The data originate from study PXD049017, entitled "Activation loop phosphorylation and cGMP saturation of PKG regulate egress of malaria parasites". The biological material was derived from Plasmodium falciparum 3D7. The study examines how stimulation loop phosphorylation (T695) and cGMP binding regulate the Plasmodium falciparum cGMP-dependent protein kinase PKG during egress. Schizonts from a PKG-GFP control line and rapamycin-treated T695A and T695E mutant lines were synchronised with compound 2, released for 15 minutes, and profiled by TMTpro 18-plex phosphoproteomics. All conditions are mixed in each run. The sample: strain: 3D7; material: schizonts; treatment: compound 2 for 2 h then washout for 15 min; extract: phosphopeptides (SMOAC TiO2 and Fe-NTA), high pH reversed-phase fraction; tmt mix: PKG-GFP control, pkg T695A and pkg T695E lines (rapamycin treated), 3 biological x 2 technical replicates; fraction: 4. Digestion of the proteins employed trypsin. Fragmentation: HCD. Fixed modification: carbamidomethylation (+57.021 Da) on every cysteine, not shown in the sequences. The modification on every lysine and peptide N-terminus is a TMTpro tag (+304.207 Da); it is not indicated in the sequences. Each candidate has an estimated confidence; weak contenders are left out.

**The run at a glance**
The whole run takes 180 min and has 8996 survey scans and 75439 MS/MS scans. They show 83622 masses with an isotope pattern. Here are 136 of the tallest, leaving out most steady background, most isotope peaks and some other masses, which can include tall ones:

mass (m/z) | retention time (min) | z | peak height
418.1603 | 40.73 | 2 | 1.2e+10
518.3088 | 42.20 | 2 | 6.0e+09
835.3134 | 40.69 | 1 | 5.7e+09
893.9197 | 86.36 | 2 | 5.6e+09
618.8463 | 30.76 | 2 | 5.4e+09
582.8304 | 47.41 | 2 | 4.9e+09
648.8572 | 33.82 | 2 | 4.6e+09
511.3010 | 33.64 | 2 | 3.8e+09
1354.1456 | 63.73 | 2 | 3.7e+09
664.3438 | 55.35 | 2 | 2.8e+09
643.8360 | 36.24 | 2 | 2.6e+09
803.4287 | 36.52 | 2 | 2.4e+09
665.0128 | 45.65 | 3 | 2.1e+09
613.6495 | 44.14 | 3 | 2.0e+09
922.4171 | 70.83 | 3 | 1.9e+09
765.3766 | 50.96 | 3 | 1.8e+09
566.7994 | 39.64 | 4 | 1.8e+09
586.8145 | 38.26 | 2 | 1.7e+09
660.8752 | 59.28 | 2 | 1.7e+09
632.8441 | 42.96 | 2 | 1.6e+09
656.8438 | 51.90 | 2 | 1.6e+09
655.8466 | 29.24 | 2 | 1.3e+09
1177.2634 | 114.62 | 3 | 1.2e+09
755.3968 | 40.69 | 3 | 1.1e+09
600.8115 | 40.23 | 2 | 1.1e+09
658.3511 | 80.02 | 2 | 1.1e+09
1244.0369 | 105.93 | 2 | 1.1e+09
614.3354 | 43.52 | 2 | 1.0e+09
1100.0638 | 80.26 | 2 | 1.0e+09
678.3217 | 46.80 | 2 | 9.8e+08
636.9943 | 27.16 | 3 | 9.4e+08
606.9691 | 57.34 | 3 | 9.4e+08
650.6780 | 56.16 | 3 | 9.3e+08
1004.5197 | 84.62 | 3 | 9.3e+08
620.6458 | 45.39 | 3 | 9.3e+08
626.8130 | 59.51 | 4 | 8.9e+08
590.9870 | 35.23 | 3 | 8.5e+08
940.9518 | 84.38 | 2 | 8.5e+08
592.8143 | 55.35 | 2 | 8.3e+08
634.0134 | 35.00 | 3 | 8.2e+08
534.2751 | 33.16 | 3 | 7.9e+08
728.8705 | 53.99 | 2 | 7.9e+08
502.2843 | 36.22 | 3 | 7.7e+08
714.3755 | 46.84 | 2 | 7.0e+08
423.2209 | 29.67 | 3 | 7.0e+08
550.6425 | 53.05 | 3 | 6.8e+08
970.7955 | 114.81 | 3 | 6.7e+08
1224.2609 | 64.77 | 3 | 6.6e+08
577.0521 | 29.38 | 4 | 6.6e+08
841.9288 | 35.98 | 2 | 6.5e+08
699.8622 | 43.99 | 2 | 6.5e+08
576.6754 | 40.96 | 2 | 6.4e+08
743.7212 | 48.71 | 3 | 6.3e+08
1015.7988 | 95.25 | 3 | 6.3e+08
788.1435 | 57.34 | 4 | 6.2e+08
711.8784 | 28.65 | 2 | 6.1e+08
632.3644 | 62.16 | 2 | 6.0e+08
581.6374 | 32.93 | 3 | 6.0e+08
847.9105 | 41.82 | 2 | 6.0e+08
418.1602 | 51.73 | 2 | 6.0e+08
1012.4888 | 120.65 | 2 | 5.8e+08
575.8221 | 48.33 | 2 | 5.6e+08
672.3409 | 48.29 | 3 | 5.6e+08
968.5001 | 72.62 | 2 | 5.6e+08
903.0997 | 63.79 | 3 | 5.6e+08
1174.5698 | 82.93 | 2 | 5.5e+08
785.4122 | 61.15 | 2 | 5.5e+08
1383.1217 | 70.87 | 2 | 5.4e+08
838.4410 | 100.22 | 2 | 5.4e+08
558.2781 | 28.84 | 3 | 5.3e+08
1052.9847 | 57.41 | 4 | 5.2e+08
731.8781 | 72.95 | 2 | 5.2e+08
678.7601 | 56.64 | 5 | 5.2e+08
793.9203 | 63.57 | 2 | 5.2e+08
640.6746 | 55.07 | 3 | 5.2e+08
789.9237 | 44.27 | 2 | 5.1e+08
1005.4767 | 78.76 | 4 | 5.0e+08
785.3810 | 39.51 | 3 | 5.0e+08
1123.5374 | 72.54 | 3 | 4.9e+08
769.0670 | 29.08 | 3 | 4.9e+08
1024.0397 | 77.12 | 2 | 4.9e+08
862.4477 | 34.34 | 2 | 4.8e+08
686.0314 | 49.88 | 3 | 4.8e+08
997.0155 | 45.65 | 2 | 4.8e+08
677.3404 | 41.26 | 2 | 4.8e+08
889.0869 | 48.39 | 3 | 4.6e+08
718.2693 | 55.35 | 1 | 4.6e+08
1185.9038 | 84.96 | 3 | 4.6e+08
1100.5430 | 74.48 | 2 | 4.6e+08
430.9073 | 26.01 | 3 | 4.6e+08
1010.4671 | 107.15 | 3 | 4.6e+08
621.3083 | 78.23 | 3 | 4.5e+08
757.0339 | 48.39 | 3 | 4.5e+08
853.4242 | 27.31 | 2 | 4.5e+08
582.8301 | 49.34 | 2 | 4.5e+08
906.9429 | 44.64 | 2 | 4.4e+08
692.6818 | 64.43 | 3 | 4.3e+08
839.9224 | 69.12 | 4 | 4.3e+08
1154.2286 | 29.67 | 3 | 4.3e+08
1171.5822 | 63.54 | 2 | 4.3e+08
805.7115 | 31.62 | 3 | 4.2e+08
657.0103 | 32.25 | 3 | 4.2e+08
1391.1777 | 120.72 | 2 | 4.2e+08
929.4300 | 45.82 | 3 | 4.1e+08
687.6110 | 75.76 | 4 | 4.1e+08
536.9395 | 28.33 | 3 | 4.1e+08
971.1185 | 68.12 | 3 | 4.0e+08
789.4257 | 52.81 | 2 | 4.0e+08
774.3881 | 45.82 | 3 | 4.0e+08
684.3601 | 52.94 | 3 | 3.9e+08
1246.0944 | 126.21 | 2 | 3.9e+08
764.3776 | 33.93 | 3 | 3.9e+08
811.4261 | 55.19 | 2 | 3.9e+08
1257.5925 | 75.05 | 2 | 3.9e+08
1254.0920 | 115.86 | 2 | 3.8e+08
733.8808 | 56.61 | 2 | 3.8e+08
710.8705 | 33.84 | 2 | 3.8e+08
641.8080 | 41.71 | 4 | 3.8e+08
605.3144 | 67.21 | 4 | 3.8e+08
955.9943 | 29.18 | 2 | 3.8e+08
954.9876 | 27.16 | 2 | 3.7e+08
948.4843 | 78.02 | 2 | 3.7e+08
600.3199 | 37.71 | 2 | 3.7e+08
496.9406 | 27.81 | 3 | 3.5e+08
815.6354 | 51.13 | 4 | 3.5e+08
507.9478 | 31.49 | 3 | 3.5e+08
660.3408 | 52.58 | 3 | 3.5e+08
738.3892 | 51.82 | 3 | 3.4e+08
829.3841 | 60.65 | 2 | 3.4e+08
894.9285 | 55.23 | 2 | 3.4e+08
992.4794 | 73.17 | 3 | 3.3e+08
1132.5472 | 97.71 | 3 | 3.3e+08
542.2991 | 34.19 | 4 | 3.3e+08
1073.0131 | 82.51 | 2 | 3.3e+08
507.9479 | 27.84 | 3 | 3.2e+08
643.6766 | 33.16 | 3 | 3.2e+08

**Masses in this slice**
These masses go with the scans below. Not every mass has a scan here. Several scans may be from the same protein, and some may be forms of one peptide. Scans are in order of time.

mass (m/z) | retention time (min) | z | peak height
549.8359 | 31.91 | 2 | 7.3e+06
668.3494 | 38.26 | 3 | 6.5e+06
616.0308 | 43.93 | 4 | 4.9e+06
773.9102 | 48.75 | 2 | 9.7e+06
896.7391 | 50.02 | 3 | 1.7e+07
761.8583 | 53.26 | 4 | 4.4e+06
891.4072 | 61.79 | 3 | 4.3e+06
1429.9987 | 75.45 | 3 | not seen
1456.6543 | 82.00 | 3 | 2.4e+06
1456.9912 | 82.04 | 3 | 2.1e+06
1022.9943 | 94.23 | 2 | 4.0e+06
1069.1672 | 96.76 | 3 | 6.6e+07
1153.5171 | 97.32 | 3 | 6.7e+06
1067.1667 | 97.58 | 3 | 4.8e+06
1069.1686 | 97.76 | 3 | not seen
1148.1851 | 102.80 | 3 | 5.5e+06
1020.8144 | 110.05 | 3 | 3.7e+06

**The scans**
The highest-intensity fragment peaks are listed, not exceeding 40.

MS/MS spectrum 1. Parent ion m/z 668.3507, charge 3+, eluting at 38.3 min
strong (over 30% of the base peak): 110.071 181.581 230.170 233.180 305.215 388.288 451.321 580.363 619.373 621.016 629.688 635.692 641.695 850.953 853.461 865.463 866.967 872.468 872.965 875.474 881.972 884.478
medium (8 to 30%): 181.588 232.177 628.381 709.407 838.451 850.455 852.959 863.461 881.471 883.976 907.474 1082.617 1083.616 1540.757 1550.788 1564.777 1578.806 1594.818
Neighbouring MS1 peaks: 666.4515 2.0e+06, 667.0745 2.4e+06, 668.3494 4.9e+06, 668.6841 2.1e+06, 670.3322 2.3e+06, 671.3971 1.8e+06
Assignments: y1 +K at 451.321, y2 +E at 580.363, y3 +E at 709.407, y4 +E at 838.451, y5-H3PO4 at 907.474, p-H3PO4+++ at 635.692, tag ion at 305.215
Proposed peptide: KCTS(ph)EEEK
Conf.: high
Other possibilities: KCT(ph)SEEEK, very low
These differ only in where the modification sits.
Source protein: Zinc finger protein, putative (PF3D7_1433400, Q8ILC9)

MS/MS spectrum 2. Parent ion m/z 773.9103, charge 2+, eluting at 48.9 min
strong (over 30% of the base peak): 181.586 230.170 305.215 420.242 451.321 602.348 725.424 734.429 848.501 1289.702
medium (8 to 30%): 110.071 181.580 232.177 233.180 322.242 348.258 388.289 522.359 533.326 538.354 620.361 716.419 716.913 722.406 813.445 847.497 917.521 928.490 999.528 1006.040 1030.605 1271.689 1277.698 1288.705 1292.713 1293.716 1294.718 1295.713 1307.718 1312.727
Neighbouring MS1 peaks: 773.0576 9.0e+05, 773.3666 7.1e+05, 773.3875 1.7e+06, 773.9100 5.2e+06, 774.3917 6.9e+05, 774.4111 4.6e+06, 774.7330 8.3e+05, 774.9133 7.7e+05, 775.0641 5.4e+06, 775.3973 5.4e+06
Assignments: y1 +K at 451.321, y2 +A at 522.359, y5 +PNN at 847.497, b1 +D at 420.242, b2 +I at 533.326, b3-H3PO4 at 602.348, b5-H3PO4 at 813.445, tag ion at 305.215
Proposed peptide: DIS(ph)PNNAK
Conf.: very high
Other possibilities: -
Source protein: Zinc finger protein, putative (PF3D7_1433400, Q8ILC9)

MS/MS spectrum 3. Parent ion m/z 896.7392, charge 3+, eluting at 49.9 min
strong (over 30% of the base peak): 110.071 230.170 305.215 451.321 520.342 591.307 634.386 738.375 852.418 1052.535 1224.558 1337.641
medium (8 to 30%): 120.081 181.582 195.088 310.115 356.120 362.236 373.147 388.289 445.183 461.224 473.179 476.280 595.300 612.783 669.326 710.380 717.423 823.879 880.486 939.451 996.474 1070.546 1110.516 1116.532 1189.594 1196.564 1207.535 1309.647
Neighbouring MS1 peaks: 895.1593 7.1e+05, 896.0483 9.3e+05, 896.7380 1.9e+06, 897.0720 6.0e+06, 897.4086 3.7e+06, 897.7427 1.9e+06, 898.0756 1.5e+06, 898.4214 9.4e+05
Assignments: y1 +K at 451.321, b1 +G at 362.236, b2 +N at 476.280, b3 +D at 591.307, b4 +F at 738.375, b5 +N at 852.418, b6 +S at 939.451, b7 +G at 996.474, b8 +N at 1110.516, b9 +N at 1224.558, b10 +I at 1337.641, b13++ +HGD at 823.879, y2-H3PO4 at 520.342, y3-H3PO4 at 634.386, y7-H3PO4 at 1116.532, b9-NH3 at 1207.535, a4 at 710.380, a9 at 1196.564, a10 at 1309.647, internal HG at 195.088, internal HGD at 310.115, internal NSGN at 373.147, internal HGDY at 473.179, immonium H at 110.071, immonium F at 120.081, tag ion at 305.215
Proposed peptide: GNDFNSGNNIHGDYM(ox)NS(ph)K
Conf.: very high
Other possibilities: -
Source protein: Zinc finger protein, putative (PF3D7_1433400, Q8ILC9)

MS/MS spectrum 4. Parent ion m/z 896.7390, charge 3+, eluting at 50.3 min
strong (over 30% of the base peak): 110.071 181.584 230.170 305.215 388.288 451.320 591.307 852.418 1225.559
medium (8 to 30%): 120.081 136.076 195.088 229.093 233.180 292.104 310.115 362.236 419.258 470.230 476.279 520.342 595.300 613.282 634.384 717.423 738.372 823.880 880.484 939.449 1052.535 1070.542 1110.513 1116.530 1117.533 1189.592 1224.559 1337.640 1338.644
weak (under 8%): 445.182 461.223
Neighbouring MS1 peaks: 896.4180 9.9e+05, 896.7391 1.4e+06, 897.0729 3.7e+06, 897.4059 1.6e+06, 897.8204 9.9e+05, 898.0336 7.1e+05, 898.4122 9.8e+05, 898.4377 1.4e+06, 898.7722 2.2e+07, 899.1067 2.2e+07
The same precursor as scan 3 and at about the same time. The peaks in common include scan 3's b4, b5, b6, b8, b9, b10, b13++ and y1.
Assignments: y1 +K at 451.320, b1 +G at 362.236, b2 +N at 476.279, b3 +D at 591.307, b4 +F at 738.372, b5 +N at 852.418, b6 +S at 939.449, b8 +GN at 1110.513, b9 +N at 1224.559, b10 +I at 1337.640, b13++ +HGD at 823.880, y2-H3PO4 at 520.342, y3-H3PO4 at 634.384, y7-H3PO4 at 1116.530, internal HG at 195.088, internal NN at 229.093, internal HGD at 310.115, immonium H at 110.071, immonium F at 120.081, immonium Y at 136.076, tag ion at 305.215, y7-H3PO4 isotope at 1117.533, b9 isotope at 1225.559, b10 isotope at 1338.644
Proposed peptide: GNDFNSGNNIHGDYM(ox)NS(ph)K
Conf.: very high
Other possibilities: -
Source protein: Zinc finger protein, putative (PF3D7_1433400, Q8ILC9)

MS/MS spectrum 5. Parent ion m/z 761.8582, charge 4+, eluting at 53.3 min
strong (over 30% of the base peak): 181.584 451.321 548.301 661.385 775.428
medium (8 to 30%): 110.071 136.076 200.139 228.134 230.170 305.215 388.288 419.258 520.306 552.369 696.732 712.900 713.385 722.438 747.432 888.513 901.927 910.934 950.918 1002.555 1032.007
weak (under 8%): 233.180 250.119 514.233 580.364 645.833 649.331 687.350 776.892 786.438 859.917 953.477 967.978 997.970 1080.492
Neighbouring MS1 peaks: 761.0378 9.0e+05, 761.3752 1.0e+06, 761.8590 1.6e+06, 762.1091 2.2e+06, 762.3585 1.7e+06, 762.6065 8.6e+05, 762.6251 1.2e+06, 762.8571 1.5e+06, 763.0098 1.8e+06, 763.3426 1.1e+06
Assignments: y1 +K at 451.321, y2 +E at 580.364, b1 +N at 419.258, b2 +E at 548.301, b3 +L at 661.385, b4 +N at 775.428, b5 +I at 888.513, b6 +N at 1002.555, y8-H3PO4++ at 645.833, a2 at 520.306, a4 at 747.432, internal LN-CO at 200.139, internal LN at 228.134, immonium H at 110.071, immonium Y at 136.076, tag ion at 305.215
Proposed peptide: NELNINYTNEM(ox)SS(ph)HNM(ox)REK
Conf.: low
Other possibilities: NELNINYTNEM(ox)S(ph)SHNM(ox)REK, low
These differ only in where the modification sits.
Source protein: Zinc finger protein, putative (PF3D7_1433400, Q8ILC9)

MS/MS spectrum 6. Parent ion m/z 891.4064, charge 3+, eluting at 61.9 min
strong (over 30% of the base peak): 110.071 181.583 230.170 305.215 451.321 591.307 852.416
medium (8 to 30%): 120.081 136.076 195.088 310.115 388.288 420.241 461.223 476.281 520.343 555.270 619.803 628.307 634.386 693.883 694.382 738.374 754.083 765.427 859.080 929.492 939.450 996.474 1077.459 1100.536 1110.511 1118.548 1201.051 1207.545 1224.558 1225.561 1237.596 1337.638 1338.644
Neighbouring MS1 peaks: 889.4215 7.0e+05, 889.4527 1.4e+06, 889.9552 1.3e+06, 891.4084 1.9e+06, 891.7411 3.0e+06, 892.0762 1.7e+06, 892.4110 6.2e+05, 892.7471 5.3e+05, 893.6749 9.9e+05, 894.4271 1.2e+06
Against scan 4, this peptide measures about 16.00 Da lighter. Shared peaks include that scan's b3, b4, b5, b6, b8, b9, b10 and y1.
Assignments: y1 +K at 451.321, b2 +GN at 476.281, b3 +D at 591.307, b4 +F at 738.374, b5 +N at 852.416, b6 +S at 939.450, b7 +G at 996.474, b8 +N at 1110.511, b9 +N at 1224.558, b10 +I at 1337.638, y2-H3PO4 at 520.343, y3-H3PO4 at 634.386, y4-H3PO4 at 765.427, y7-H3PO4 at 1100.536, y8-H3PO4 at 1237.596, internal HG at 195.088, internal HGD at 310.115, immonium H at 110.071, immonium F at 120.081, immonium Y at 136.076, tag ion at 305.215, b10 isotope at 1338.644
Proposed peptide: GNDFNSGNNIHGDYMNS(ph)K
Conf.: very high
Other possibilities: -
Source protein: Zinc finger protein, putative (PF3D7_1433400, Q8ILC9)

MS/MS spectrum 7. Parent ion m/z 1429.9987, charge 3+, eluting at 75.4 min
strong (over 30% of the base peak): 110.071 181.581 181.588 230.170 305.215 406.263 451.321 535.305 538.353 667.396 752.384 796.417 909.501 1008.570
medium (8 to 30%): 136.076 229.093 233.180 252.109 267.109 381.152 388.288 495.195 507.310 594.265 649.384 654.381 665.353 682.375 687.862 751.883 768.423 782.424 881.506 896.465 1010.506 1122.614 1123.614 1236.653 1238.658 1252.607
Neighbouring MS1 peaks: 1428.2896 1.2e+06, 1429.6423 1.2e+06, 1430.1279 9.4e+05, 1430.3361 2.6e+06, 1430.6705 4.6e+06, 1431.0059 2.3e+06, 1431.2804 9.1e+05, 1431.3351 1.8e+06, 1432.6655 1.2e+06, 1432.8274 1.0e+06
Assignments: y1 +K at 451.321, y2 +S at 538.353, y3 +E at 667.396, y4 +D at 782.424, y5 +N at 896.465, y6 +N at 1010.506, y8 +NQ at 1252.607, b1 +T at 406.263, b2 +E at 535.305, b3 +F at 682.375, b4 +N at 796.417, b5 +L at 909.501, b6 +V at 1008.570, b7 +N at 1122.614, b8 +N at 1236.653, b10++ +HE at 751.883, y3-H2O at 649.384, a2 at 507.310, a3 at 654.381, a4 at 768.423, a5 at 881.506, internal NN at 229.093, internal NH at 252.109, internal HE at 267.109, internal NHE at 381.152, internal NNHE at 495.195, immonium H at 110.071, immonium Y at 136.076, tag ion at 305.215, b10++ isotope at 752.384, b7 isotope at 1123.614
Proposed peptide: TEFNLVNNHEINTDQNDNNQVYDNQNNDESK
Conf.: very high
Other possibilities: -
Source protein: Zinc finger protein, putative (PF3D7_1433400, Q8ILC9)

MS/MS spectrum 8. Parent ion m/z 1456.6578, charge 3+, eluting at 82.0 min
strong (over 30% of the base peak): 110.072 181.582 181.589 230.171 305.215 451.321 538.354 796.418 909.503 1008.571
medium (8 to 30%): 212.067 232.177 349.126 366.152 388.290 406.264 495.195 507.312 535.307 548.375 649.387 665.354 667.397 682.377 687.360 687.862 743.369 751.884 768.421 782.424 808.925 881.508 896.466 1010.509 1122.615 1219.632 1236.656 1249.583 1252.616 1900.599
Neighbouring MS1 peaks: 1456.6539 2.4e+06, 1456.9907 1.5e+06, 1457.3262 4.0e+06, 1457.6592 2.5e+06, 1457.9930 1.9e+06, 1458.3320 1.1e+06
Compared with scan 7, the neutral mass is about 79.98 Da heavier. The peaks in common include scan 7's b10++, y1, y2, y3, y4, y5, y6 and y8.
Assignments: y1 +K at 451.321, y2 +S at 538.354, y3 +E at 667.397, y4 +D at 782.424, y5 +N at 896.466, y6 +N at 1010.509, y8 +NQ at 1252.616, b1 +T at 406.264, b2 +E at 535.307, b3 +F at 682.377, b4 +N at 796.418, b5 +L at 909.503, b6 +V at 1008.571, b7 +N at 1122.615, b8 +N at 1236.656, b9++ +H at 687.360, b10++ +E at 751.884, y3-H2O at 649.387, b8-NH3 at 1219.632, b10-NH3++ at 743.369, a2 at 507.312, a4 at 768.421, a5 at 881.508, internal NNH at 366.152, internal NNHE at 495.195, immonium H at 110.072, tag ion at 305.215, b9++ isotope at 687.862
Proposed peptide: TEFNLVNNHEINT(ph)DQNDNNQVYDNQNNDESK
Conf.: moderate
Other possibilities: TEFNLVNNHEINTDQNDNNQVY(ph)DNQNNDESK, very low
These differ only in where the modification sits.
Source protein: Zinc finger protein, putative (PF3D7_1433400, Q8ILC9)

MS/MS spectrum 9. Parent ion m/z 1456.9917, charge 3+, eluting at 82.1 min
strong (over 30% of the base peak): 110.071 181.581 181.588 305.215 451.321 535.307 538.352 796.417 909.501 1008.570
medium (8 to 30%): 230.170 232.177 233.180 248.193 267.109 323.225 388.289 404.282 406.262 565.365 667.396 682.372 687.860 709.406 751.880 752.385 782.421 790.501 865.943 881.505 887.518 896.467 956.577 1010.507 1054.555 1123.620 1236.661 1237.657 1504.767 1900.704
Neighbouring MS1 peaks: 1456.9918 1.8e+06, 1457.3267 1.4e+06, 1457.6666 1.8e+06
Assignments: y1 +K at 451.321, y2 +S at 538.352, y3 +E at 667.396, y4 +D at 782.421, y5 +N at 896.467, y6 +N at 1010.507, b1 +T at 406.262, b2 +E at 535.307, b3 +F at 682.372, b4 +N at 796.417, b5 +L at 909.501, b6 +V at 1008.570, b8 +NN at 1236.661, b10++ +HE at 751.880, a5 at 881.505, internal HE at 267.109, immonium H at 110.071, tag ion at 305.215, b10++ isotope at 752.385, b8 isotope at 1237.657
Proposed peptide: TEFNLVNNHEINT(ph)DQNDNNQVYDNQNNDESK isolated at M+1
Conf.: very low
Other possibilities: TEFNLVNNHEINTDQNDNNQVY(ph)DNQNNDESK isolated at M+1, very low; TEFNLVNNHEIN(deam)T(ph)DQNDNNQVYDNQNNDESK, very low
Source protein: Zinc finger protein, putative (PF3D7_1433400, Q8ILC9), if the peptide is right

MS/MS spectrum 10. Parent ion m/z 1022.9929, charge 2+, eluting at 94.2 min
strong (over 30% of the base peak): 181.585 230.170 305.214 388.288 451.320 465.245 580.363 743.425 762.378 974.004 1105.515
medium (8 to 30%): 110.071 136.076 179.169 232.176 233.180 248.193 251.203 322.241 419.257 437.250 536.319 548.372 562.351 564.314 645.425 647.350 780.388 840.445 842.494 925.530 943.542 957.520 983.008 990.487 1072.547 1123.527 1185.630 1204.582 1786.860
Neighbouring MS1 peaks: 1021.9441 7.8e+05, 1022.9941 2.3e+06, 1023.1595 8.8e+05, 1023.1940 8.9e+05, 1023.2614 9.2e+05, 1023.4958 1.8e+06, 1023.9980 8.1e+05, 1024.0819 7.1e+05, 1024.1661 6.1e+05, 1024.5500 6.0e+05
Assignments: y1 +K at 451.320, y2 +E at 580.363, y3 +Y at 743.425, y4 +V at 842.494, y5 +D at 957.520, y6 +D at 1072.547, y7 +I at 1185.630, b1 +C at 465.245, b2 +V at 564.314, y2-H2O at 562.351, b3-H3PO4 at 647.350, b4-H3PO4 at 762.378, b6-H3PO4 at 990.487, b7-H3PO4 at 1105.515, b8-H3PO4 at 1204.582, a1 at 437.250, a2 at 536.319, p-H3PO4++ at 974.004, immonium Y at 136.076, tag ion at 305.214
Proposed peptide: CVT(ph)DIDDVYEK
Conf.: very high
Other possibilities: -
Source protein: Zinc finger protein, putative (PF3D7_1433400, Q8ILC9)

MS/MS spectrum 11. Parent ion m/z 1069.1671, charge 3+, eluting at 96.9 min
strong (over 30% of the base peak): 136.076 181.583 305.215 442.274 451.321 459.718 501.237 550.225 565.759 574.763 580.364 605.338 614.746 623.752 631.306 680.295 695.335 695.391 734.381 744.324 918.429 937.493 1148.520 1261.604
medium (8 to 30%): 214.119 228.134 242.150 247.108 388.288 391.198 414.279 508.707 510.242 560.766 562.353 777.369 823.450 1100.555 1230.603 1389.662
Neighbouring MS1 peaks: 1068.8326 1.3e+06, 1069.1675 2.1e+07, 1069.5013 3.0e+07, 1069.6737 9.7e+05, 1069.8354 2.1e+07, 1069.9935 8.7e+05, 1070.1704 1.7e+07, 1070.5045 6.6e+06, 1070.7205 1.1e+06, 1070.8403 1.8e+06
Assignments: y1 +K at 451.321, y2 +E at 580.364, y3 +D at 695.391, y4 +Q at 823.450, y5 +N at 937.493, y6 +Y at 1100.555, b1 +H at 442.274, b2 +Y at 605.338, b3 +E at 734.381, b5++ +S(ph)D at 508.707, b7++ +TE at 623.752, b8++ +L at 680.295, b9++ +Q at 744.324, y2-H2O at 562.353, b5-H3PO4 at 918.429, b5-H3PO4++ at 459.718, b6-H3PO4++ at 510.242, b6-H2O++ at 550.225, b7-H3PO4 at 1148.520, b7-H3PO4++ at 574.763, b7-H2O++ at 614.746, b8-H3PO4 at 1261.604, b8-H3PO4++ at 631.306, b9-H3PO4 at 1389.662, b9-H3PO4++ at 695.335, a1 at 414.279, internal NV at 214.119, internal LN at 228.134, internal LQ at 242.150, internal YLN at 391.198, immonium Y at 136.076, tag ion at 305.215
Proposed peptide: HYES(ph)DTELQYLNVEYNQDEK
Conf.: very high
Other possibilities: -
Source protein: Zinc finger protein, putative (PF3D7_1433400, Q8ILC9)

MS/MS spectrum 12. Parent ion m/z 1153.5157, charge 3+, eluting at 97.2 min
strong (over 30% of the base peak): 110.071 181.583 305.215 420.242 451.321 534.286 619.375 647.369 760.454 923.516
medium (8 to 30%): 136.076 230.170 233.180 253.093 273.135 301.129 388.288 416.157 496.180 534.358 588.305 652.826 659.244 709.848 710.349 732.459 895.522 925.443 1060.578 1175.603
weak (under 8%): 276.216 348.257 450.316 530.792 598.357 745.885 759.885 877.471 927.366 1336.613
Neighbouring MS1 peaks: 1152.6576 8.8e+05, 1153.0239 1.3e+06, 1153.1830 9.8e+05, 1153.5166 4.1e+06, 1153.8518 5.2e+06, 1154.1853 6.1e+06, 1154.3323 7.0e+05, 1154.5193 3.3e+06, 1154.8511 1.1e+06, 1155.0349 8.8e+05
Assignments: y1 +K at 451.321, y2 +M(ox) at 598.357, b1 +D at 420.242, b2 +N at 534.286, b3 +L at 647.369, b4 +I at 760.454, b5 +Y at 923.516, b6 +H at 1060.578, b6++ at 530.792, b7 +D at 1175.603, b7++ at 588.305, b8++ +E at 652.826, b9++ +N at 709.848, y2-CH4SO at 534.358, y5-CH4SO at 877.471, a3 at 619.375, a4 at 732.459, a5 at 895.522, internal HD at 253.093, internal YH-CO at 273.135, internal YH at 301.129, internal YHD at 416.157, internal HDEN at 496.180, immonium H at 110.071, immonium Y at 136.076, tag ion at 305.215, b9++ isotope at 710.349
Proposed peptide: DNLIYHDENVS(ph)FDIDDNNDNNM(ox)K
Conf.: very high
Other possibilities: -
Source protein: Zinc finger protein, putative (PF3D7_1433400, Q8ILC9)

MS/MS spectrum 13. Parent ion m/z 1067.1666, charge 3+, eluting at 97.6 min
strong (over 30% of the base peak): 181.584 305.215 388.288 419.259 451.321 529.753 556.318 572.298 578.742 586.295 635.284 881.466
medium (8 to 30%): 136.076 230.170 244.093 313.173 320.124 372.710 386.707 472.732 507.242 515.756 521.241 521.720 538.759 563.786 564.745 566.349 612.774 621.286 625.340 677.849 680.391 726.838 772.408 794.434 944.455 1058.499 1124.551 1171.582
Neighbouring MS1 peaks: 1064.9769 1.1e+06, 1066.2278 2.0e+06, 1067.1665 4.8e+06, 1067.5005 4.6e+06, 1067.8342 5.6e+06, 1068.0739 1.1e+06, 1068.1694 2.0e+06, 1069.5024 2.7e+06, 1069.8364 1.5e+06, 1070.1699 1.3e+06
Assignments: y1 +K at 451.321, y2 +D at 566.349, y3 +N at 680.391, y4 +N at 794.434, y5 +S at 881.466, y7 +NE at 1124.551, b1 +N at 419.259, b2 +H at 556.318, b6++ at 521.720, b7++ +N at 578.742, b8++ +I at 635.284, b3-H3PO4 at 625.340, b3-H3PO4++ at 313.173, b4-H3PO4 at 772.408, b4-H3PO4++ at 386.707, b6-H3PO4 at 944.455, b6-H3PO4++ at 472.732, b7-H3PO4 at 1058.499, b7-H3PO4++ at 529.753, b8-H3PO4 at 1171.582, b8-H3PO4++ at 586.295, internal NE at 244.093, internal FGD at 320.124, immonium Y at 136.076, tag ion at 305.215
Proposed peptide: NHS(ph)FGDNIISYSLNENESNNDK
Conf.: very high
Other possibilities: -
Source protein: Zinc finger protein, putative (PF3D7_1433400, Q8ILC9)

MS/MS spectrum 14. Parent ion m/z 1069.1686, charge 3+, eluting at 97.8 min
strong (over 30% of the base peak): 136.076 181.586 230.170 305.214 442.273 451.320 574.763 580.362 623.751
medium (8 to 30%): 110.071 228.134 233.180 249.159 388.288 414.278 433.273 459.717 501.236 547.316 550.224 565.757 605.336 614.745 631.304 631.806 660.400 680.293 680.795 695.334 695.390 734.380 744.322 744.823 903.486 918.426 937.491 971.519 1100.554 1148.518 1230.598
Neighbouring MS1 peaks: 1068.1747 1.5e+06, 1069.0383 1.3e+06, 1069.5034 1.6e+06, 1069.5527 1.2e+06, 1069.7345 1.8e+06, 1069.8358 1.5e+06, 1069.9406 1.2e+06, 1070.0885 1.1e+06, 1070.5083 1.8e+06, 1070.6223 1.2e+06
Same precursor as scan 11. The peaks in common include scan 11's b7++, b8++, b9++, y1, y2, y3, y5 and y6.
Assignments: y1 +K at 451.320, y2 +E at 580.362, y3 +D at 695.390, y5 +NQ at 937.491, y6 +Y at 1100.554, b1 +H at 442.273, b2 +Y at 605.336, b3 +E at 734.380, b7++ at 623.751, b8++ +L at 680.293, b9++ +Q at 744.322, b5-H3PO4 at 918.426, b5-H3PO4++ at 459.717, b6-H2O++ at 550.224, b7-H3PO4 at 1148.518, b7-H3PO4++ at 574.763, b7-H2O++ at 614.745, b8-H3PO4++ at 631.304, b9-H3PO4++ at 695.334, a1 at 414.278, internal LN at 228.134, immonium H at 110.071, immonium Y at 136.076, tag ion at 305.214, b8-H3PO4++ isotope at 631.806, b8++ isotope at 680.795, b9++ isotope at 744.823
Proposed peptide: HYES(ph)DTELQYLNVEYNQDEK
Conf.: high
Other possibilities: -
Source protein: Zinc finger protein, putative (PF3D7_1433400, Q8ILC9)

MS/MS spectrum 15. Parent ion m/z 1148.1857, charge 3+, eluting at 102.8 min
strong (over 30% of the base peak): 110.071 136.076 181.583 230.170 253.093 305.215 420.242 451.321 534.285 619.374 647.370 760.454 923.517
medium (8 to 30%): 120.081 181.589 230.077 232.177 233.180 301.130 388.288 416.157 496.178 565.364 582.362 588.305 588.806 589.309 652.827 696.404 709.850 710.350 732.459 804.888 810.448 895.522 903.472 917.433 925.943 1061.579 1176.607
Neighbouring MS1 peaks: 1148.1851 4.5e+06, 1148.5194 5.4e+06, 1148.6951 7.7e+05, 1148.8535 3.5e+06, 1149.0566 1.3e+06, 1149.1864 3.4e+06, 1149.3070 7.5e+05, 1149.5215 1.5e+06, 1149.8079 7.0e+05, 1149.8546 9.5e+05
Compared with scan 12, the neutral mass is about 15.99 Da lighter. The peaks in common include scan 12's b2, b3, b4, b5, b7++, b8++, b9++ and y1. Shifted by that mass: scan 12's y2 to 582.362.
Assignments: y1 +K at 451.321, y2 +M at 582.362, y3 +N at 696.404, y4 +N at 810.448, b1 +D at 420.242, b2 +N at 534.285, b3 +L at 647.370, b4 +I at 760.454, b5 +Y at 923.517, b7++ +HD at 588.305, b8++ +E at 652.827, b9++ +N at 709.850, a3 at 619.374, a4 at 732.459, a5 at 895.522, internal DN at 230.077, internal HD at 253.093, internal YH at 301.130, internal YHD at 416.157, internal HDEN at 496.178, immonium H at 110.071, immonium F at 120.081, immonium Y at 136.076, tag ion at 305.215, b7++ isotope at 588.806, b7++ 2nd isotope at 589.309
Proposed peptide: DNLIYHDENVS(ph)FDIDDNNDNNMK
Conf.: very high
Other possibilities: -
Source protein: Zinc finger protein, putative (PF3D7_1433400, Q8ILC9)

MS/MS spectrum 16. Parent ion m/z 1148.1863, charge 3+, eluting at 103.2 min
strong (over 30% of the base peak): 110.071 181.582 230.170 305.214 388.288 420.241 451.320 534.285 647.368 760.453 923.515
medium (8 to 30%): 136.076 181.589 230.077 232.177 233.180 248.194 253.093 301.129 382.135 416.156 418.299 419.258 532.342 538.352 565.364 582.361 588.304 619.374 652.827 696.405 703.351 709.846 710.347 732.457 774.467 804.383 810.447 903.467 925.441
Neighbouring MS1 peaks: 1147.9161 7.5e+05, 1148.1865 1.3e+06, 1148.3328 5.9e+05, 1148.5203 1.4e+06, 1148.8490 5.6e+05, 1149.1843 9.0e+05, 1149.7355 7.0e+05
Same precursor as scan 15 and at about the same time. The peaks in common include scan 15's b5, b7++, b8++, b9++, y1, y2, y3 and y4.
Assignments: y1 +K at 451.320, y2 +M at 582.361, y3 +N at 696.405, y4 +N at 810.447, b1 +D at 420.241, b2 +N at 534.285, b3 +L at 647.368, b4 +I at 760.453, b5 +Y at 923.515, b7++ +HD at 588.304, b8++ +E at 652.827, b9++ +N at 709.846, a3 at 619.374, a4 at 732.457, internal DN at 230.077, internal HD at 253.093, internal YH at 301.129, internal HDE at 382.135, internal YHD at 416.156, immonium H at 110.071, immonium Y at 136.076, tag ion at 305.214, b9++ isotope at 710.347
Proposed peptide: DNLIYHDENVS(ph)FDIDDNNDNNMK
Conf.: very high
Other possibilities: -
Source protein: Zinc finger protein, putative (PF3D7_1433400, Q8ILC9)

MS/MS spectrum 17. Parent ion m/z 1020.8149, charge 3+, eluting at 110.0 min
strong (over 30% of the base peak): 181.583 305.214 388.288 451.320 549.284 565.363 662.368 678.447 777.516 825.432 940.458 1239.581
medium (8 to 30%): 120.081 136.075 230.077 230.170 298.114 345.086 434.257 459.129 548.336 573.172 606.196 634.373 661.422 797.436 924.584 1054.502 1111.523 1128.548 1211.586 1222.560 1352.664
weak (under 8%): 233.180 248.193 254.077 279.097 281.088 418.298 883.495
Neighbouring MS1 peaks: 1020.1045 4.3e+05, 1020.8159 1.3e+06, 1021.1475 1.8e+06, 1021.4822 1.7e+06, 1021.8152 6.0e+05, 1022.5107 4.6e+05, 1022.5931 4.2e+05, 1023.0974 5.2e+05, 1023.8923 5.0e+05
Assignments: y1 +K at 451.320, y2 +N at 565.363, y3 +L at 678.447, y4 +V at 777.516, y5 +F at 924.584, b1 +E at 434.257, b2 +D at 549.284, b3 +L at 662.368, b4 +Y at 825.432, b5 +D at 940.458, b6 +N at 1054.502, b7 +G at 1111.523, b8 +Q at 1239.581, b9 +I at 1352.664, y2-NH3 at 548.336, y3-NH3 at 661.422, b8-NH3 at 1222.560, a3 at 634.373, a4 at 797.436, a8 at 1211.586, internal DN at 230.077, internal YD at 279.097, immonium F at 120.081, immonium Y at 136.075, tag ion at 305.214
Proposed peptide: EDLYDNGQINNS(ph)CDNFVLNK
Conf.: very high
Other possibilities: -
Source protein: Zinc finger protein, putative (PF3D7_1433400, Q8ILC9)

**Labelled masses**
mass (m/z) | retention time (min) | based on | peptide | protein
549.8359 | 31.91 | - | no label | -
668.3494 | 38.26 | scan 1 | KCTS(ph)EEEK (site uncertain) | Zinc finger protein, putative (Q8ILC9)
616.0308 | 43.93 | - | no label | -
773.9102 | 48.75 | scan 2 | DIS(ph)PNNAK | Zinc finger protein, putative (Q8ILC9)
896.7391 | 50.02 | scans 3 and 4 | GNDFNSGNNIHGDYM(ox)NS(ph)K | Zinc finger protein, putative (Q8ILC9)
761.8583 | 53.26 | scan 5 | NELNINYTNEM(ox)SS(ph)HNM(ox)REK (site uncertain) | Zinc finger protein, putative (Q8ILC9)
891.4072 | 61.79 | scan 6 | GNDFNSGNNIHGDYMNS(ph)K | Zinc finger protein, putative (Q8ILC9)
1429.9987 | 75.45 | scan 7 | TEFNLVNNHEINTDQNDNNQVYDNQNNDESK | Zinc finger protein, putative (Q8ILC9)
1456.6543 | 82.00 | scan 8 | TEFNLVNNHEINT(ph)DQNDNNQVYDNQNNDESK (site uncertain) | Zinc finger protein, putative (Q8ILC9)
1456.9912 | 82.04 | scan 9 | TEFNLVNNHEINT(ph)DQNDNNQVYDNQNNDESK isolated at M+1 (only a guess) | Zinc finger protein, putative (Q8ILC9), if the peptide is right
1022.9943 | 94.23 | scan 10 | CVT(ph)DIDDVYEK | Zinc finger protein, putative (Q8ILC9)
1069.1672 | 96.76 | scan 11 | HYES(ph)DTELQYLNVEYNQDEK | Zinc finger protein, putative (Q8ILC9)
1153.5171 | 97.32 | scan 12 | DNLIYHDENVS(ph)FDIDDNNDNNM(ox)K | Zinc finger protein, putative (Q8ILC9)
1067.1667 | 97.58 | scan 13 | NHS(ph)FGDNIISYSLNENESNNDK | Zinc finger protein, putative (Q8ILC9)
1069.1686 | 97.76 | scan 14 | HYES(ph)DTELQYLNVEYNQDEK | Zinc finger protein, putative (Q8ILC9)
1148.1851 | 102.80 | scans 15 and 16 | DNLIYHDENVS(ph)FDIDDNNDNNMK | Zinc finger protein, putative (Q8ILC9)
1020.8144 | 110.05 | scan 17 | EDLYDNGQINNS(ph)CDNFVLNK | Zinc finger protein, putative (Q8ILC9)

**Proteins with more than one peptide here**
- Scans 1, 2, 3, 4, 5, 6, 7, 8, 10, 11, 12, 13, 14, 15, 16 and 17: 10 peptides of Zinc finger protein, putative (PF3D7_1433400, Q8ILC9). These scans cover residues 3919-3926, 4704-4725, 4738-4757, 4833-4873, 4926-4944, 5048-5067, 5184-5214 and 5624-5642 of its 5757 residues. Scan 9 may belong here too.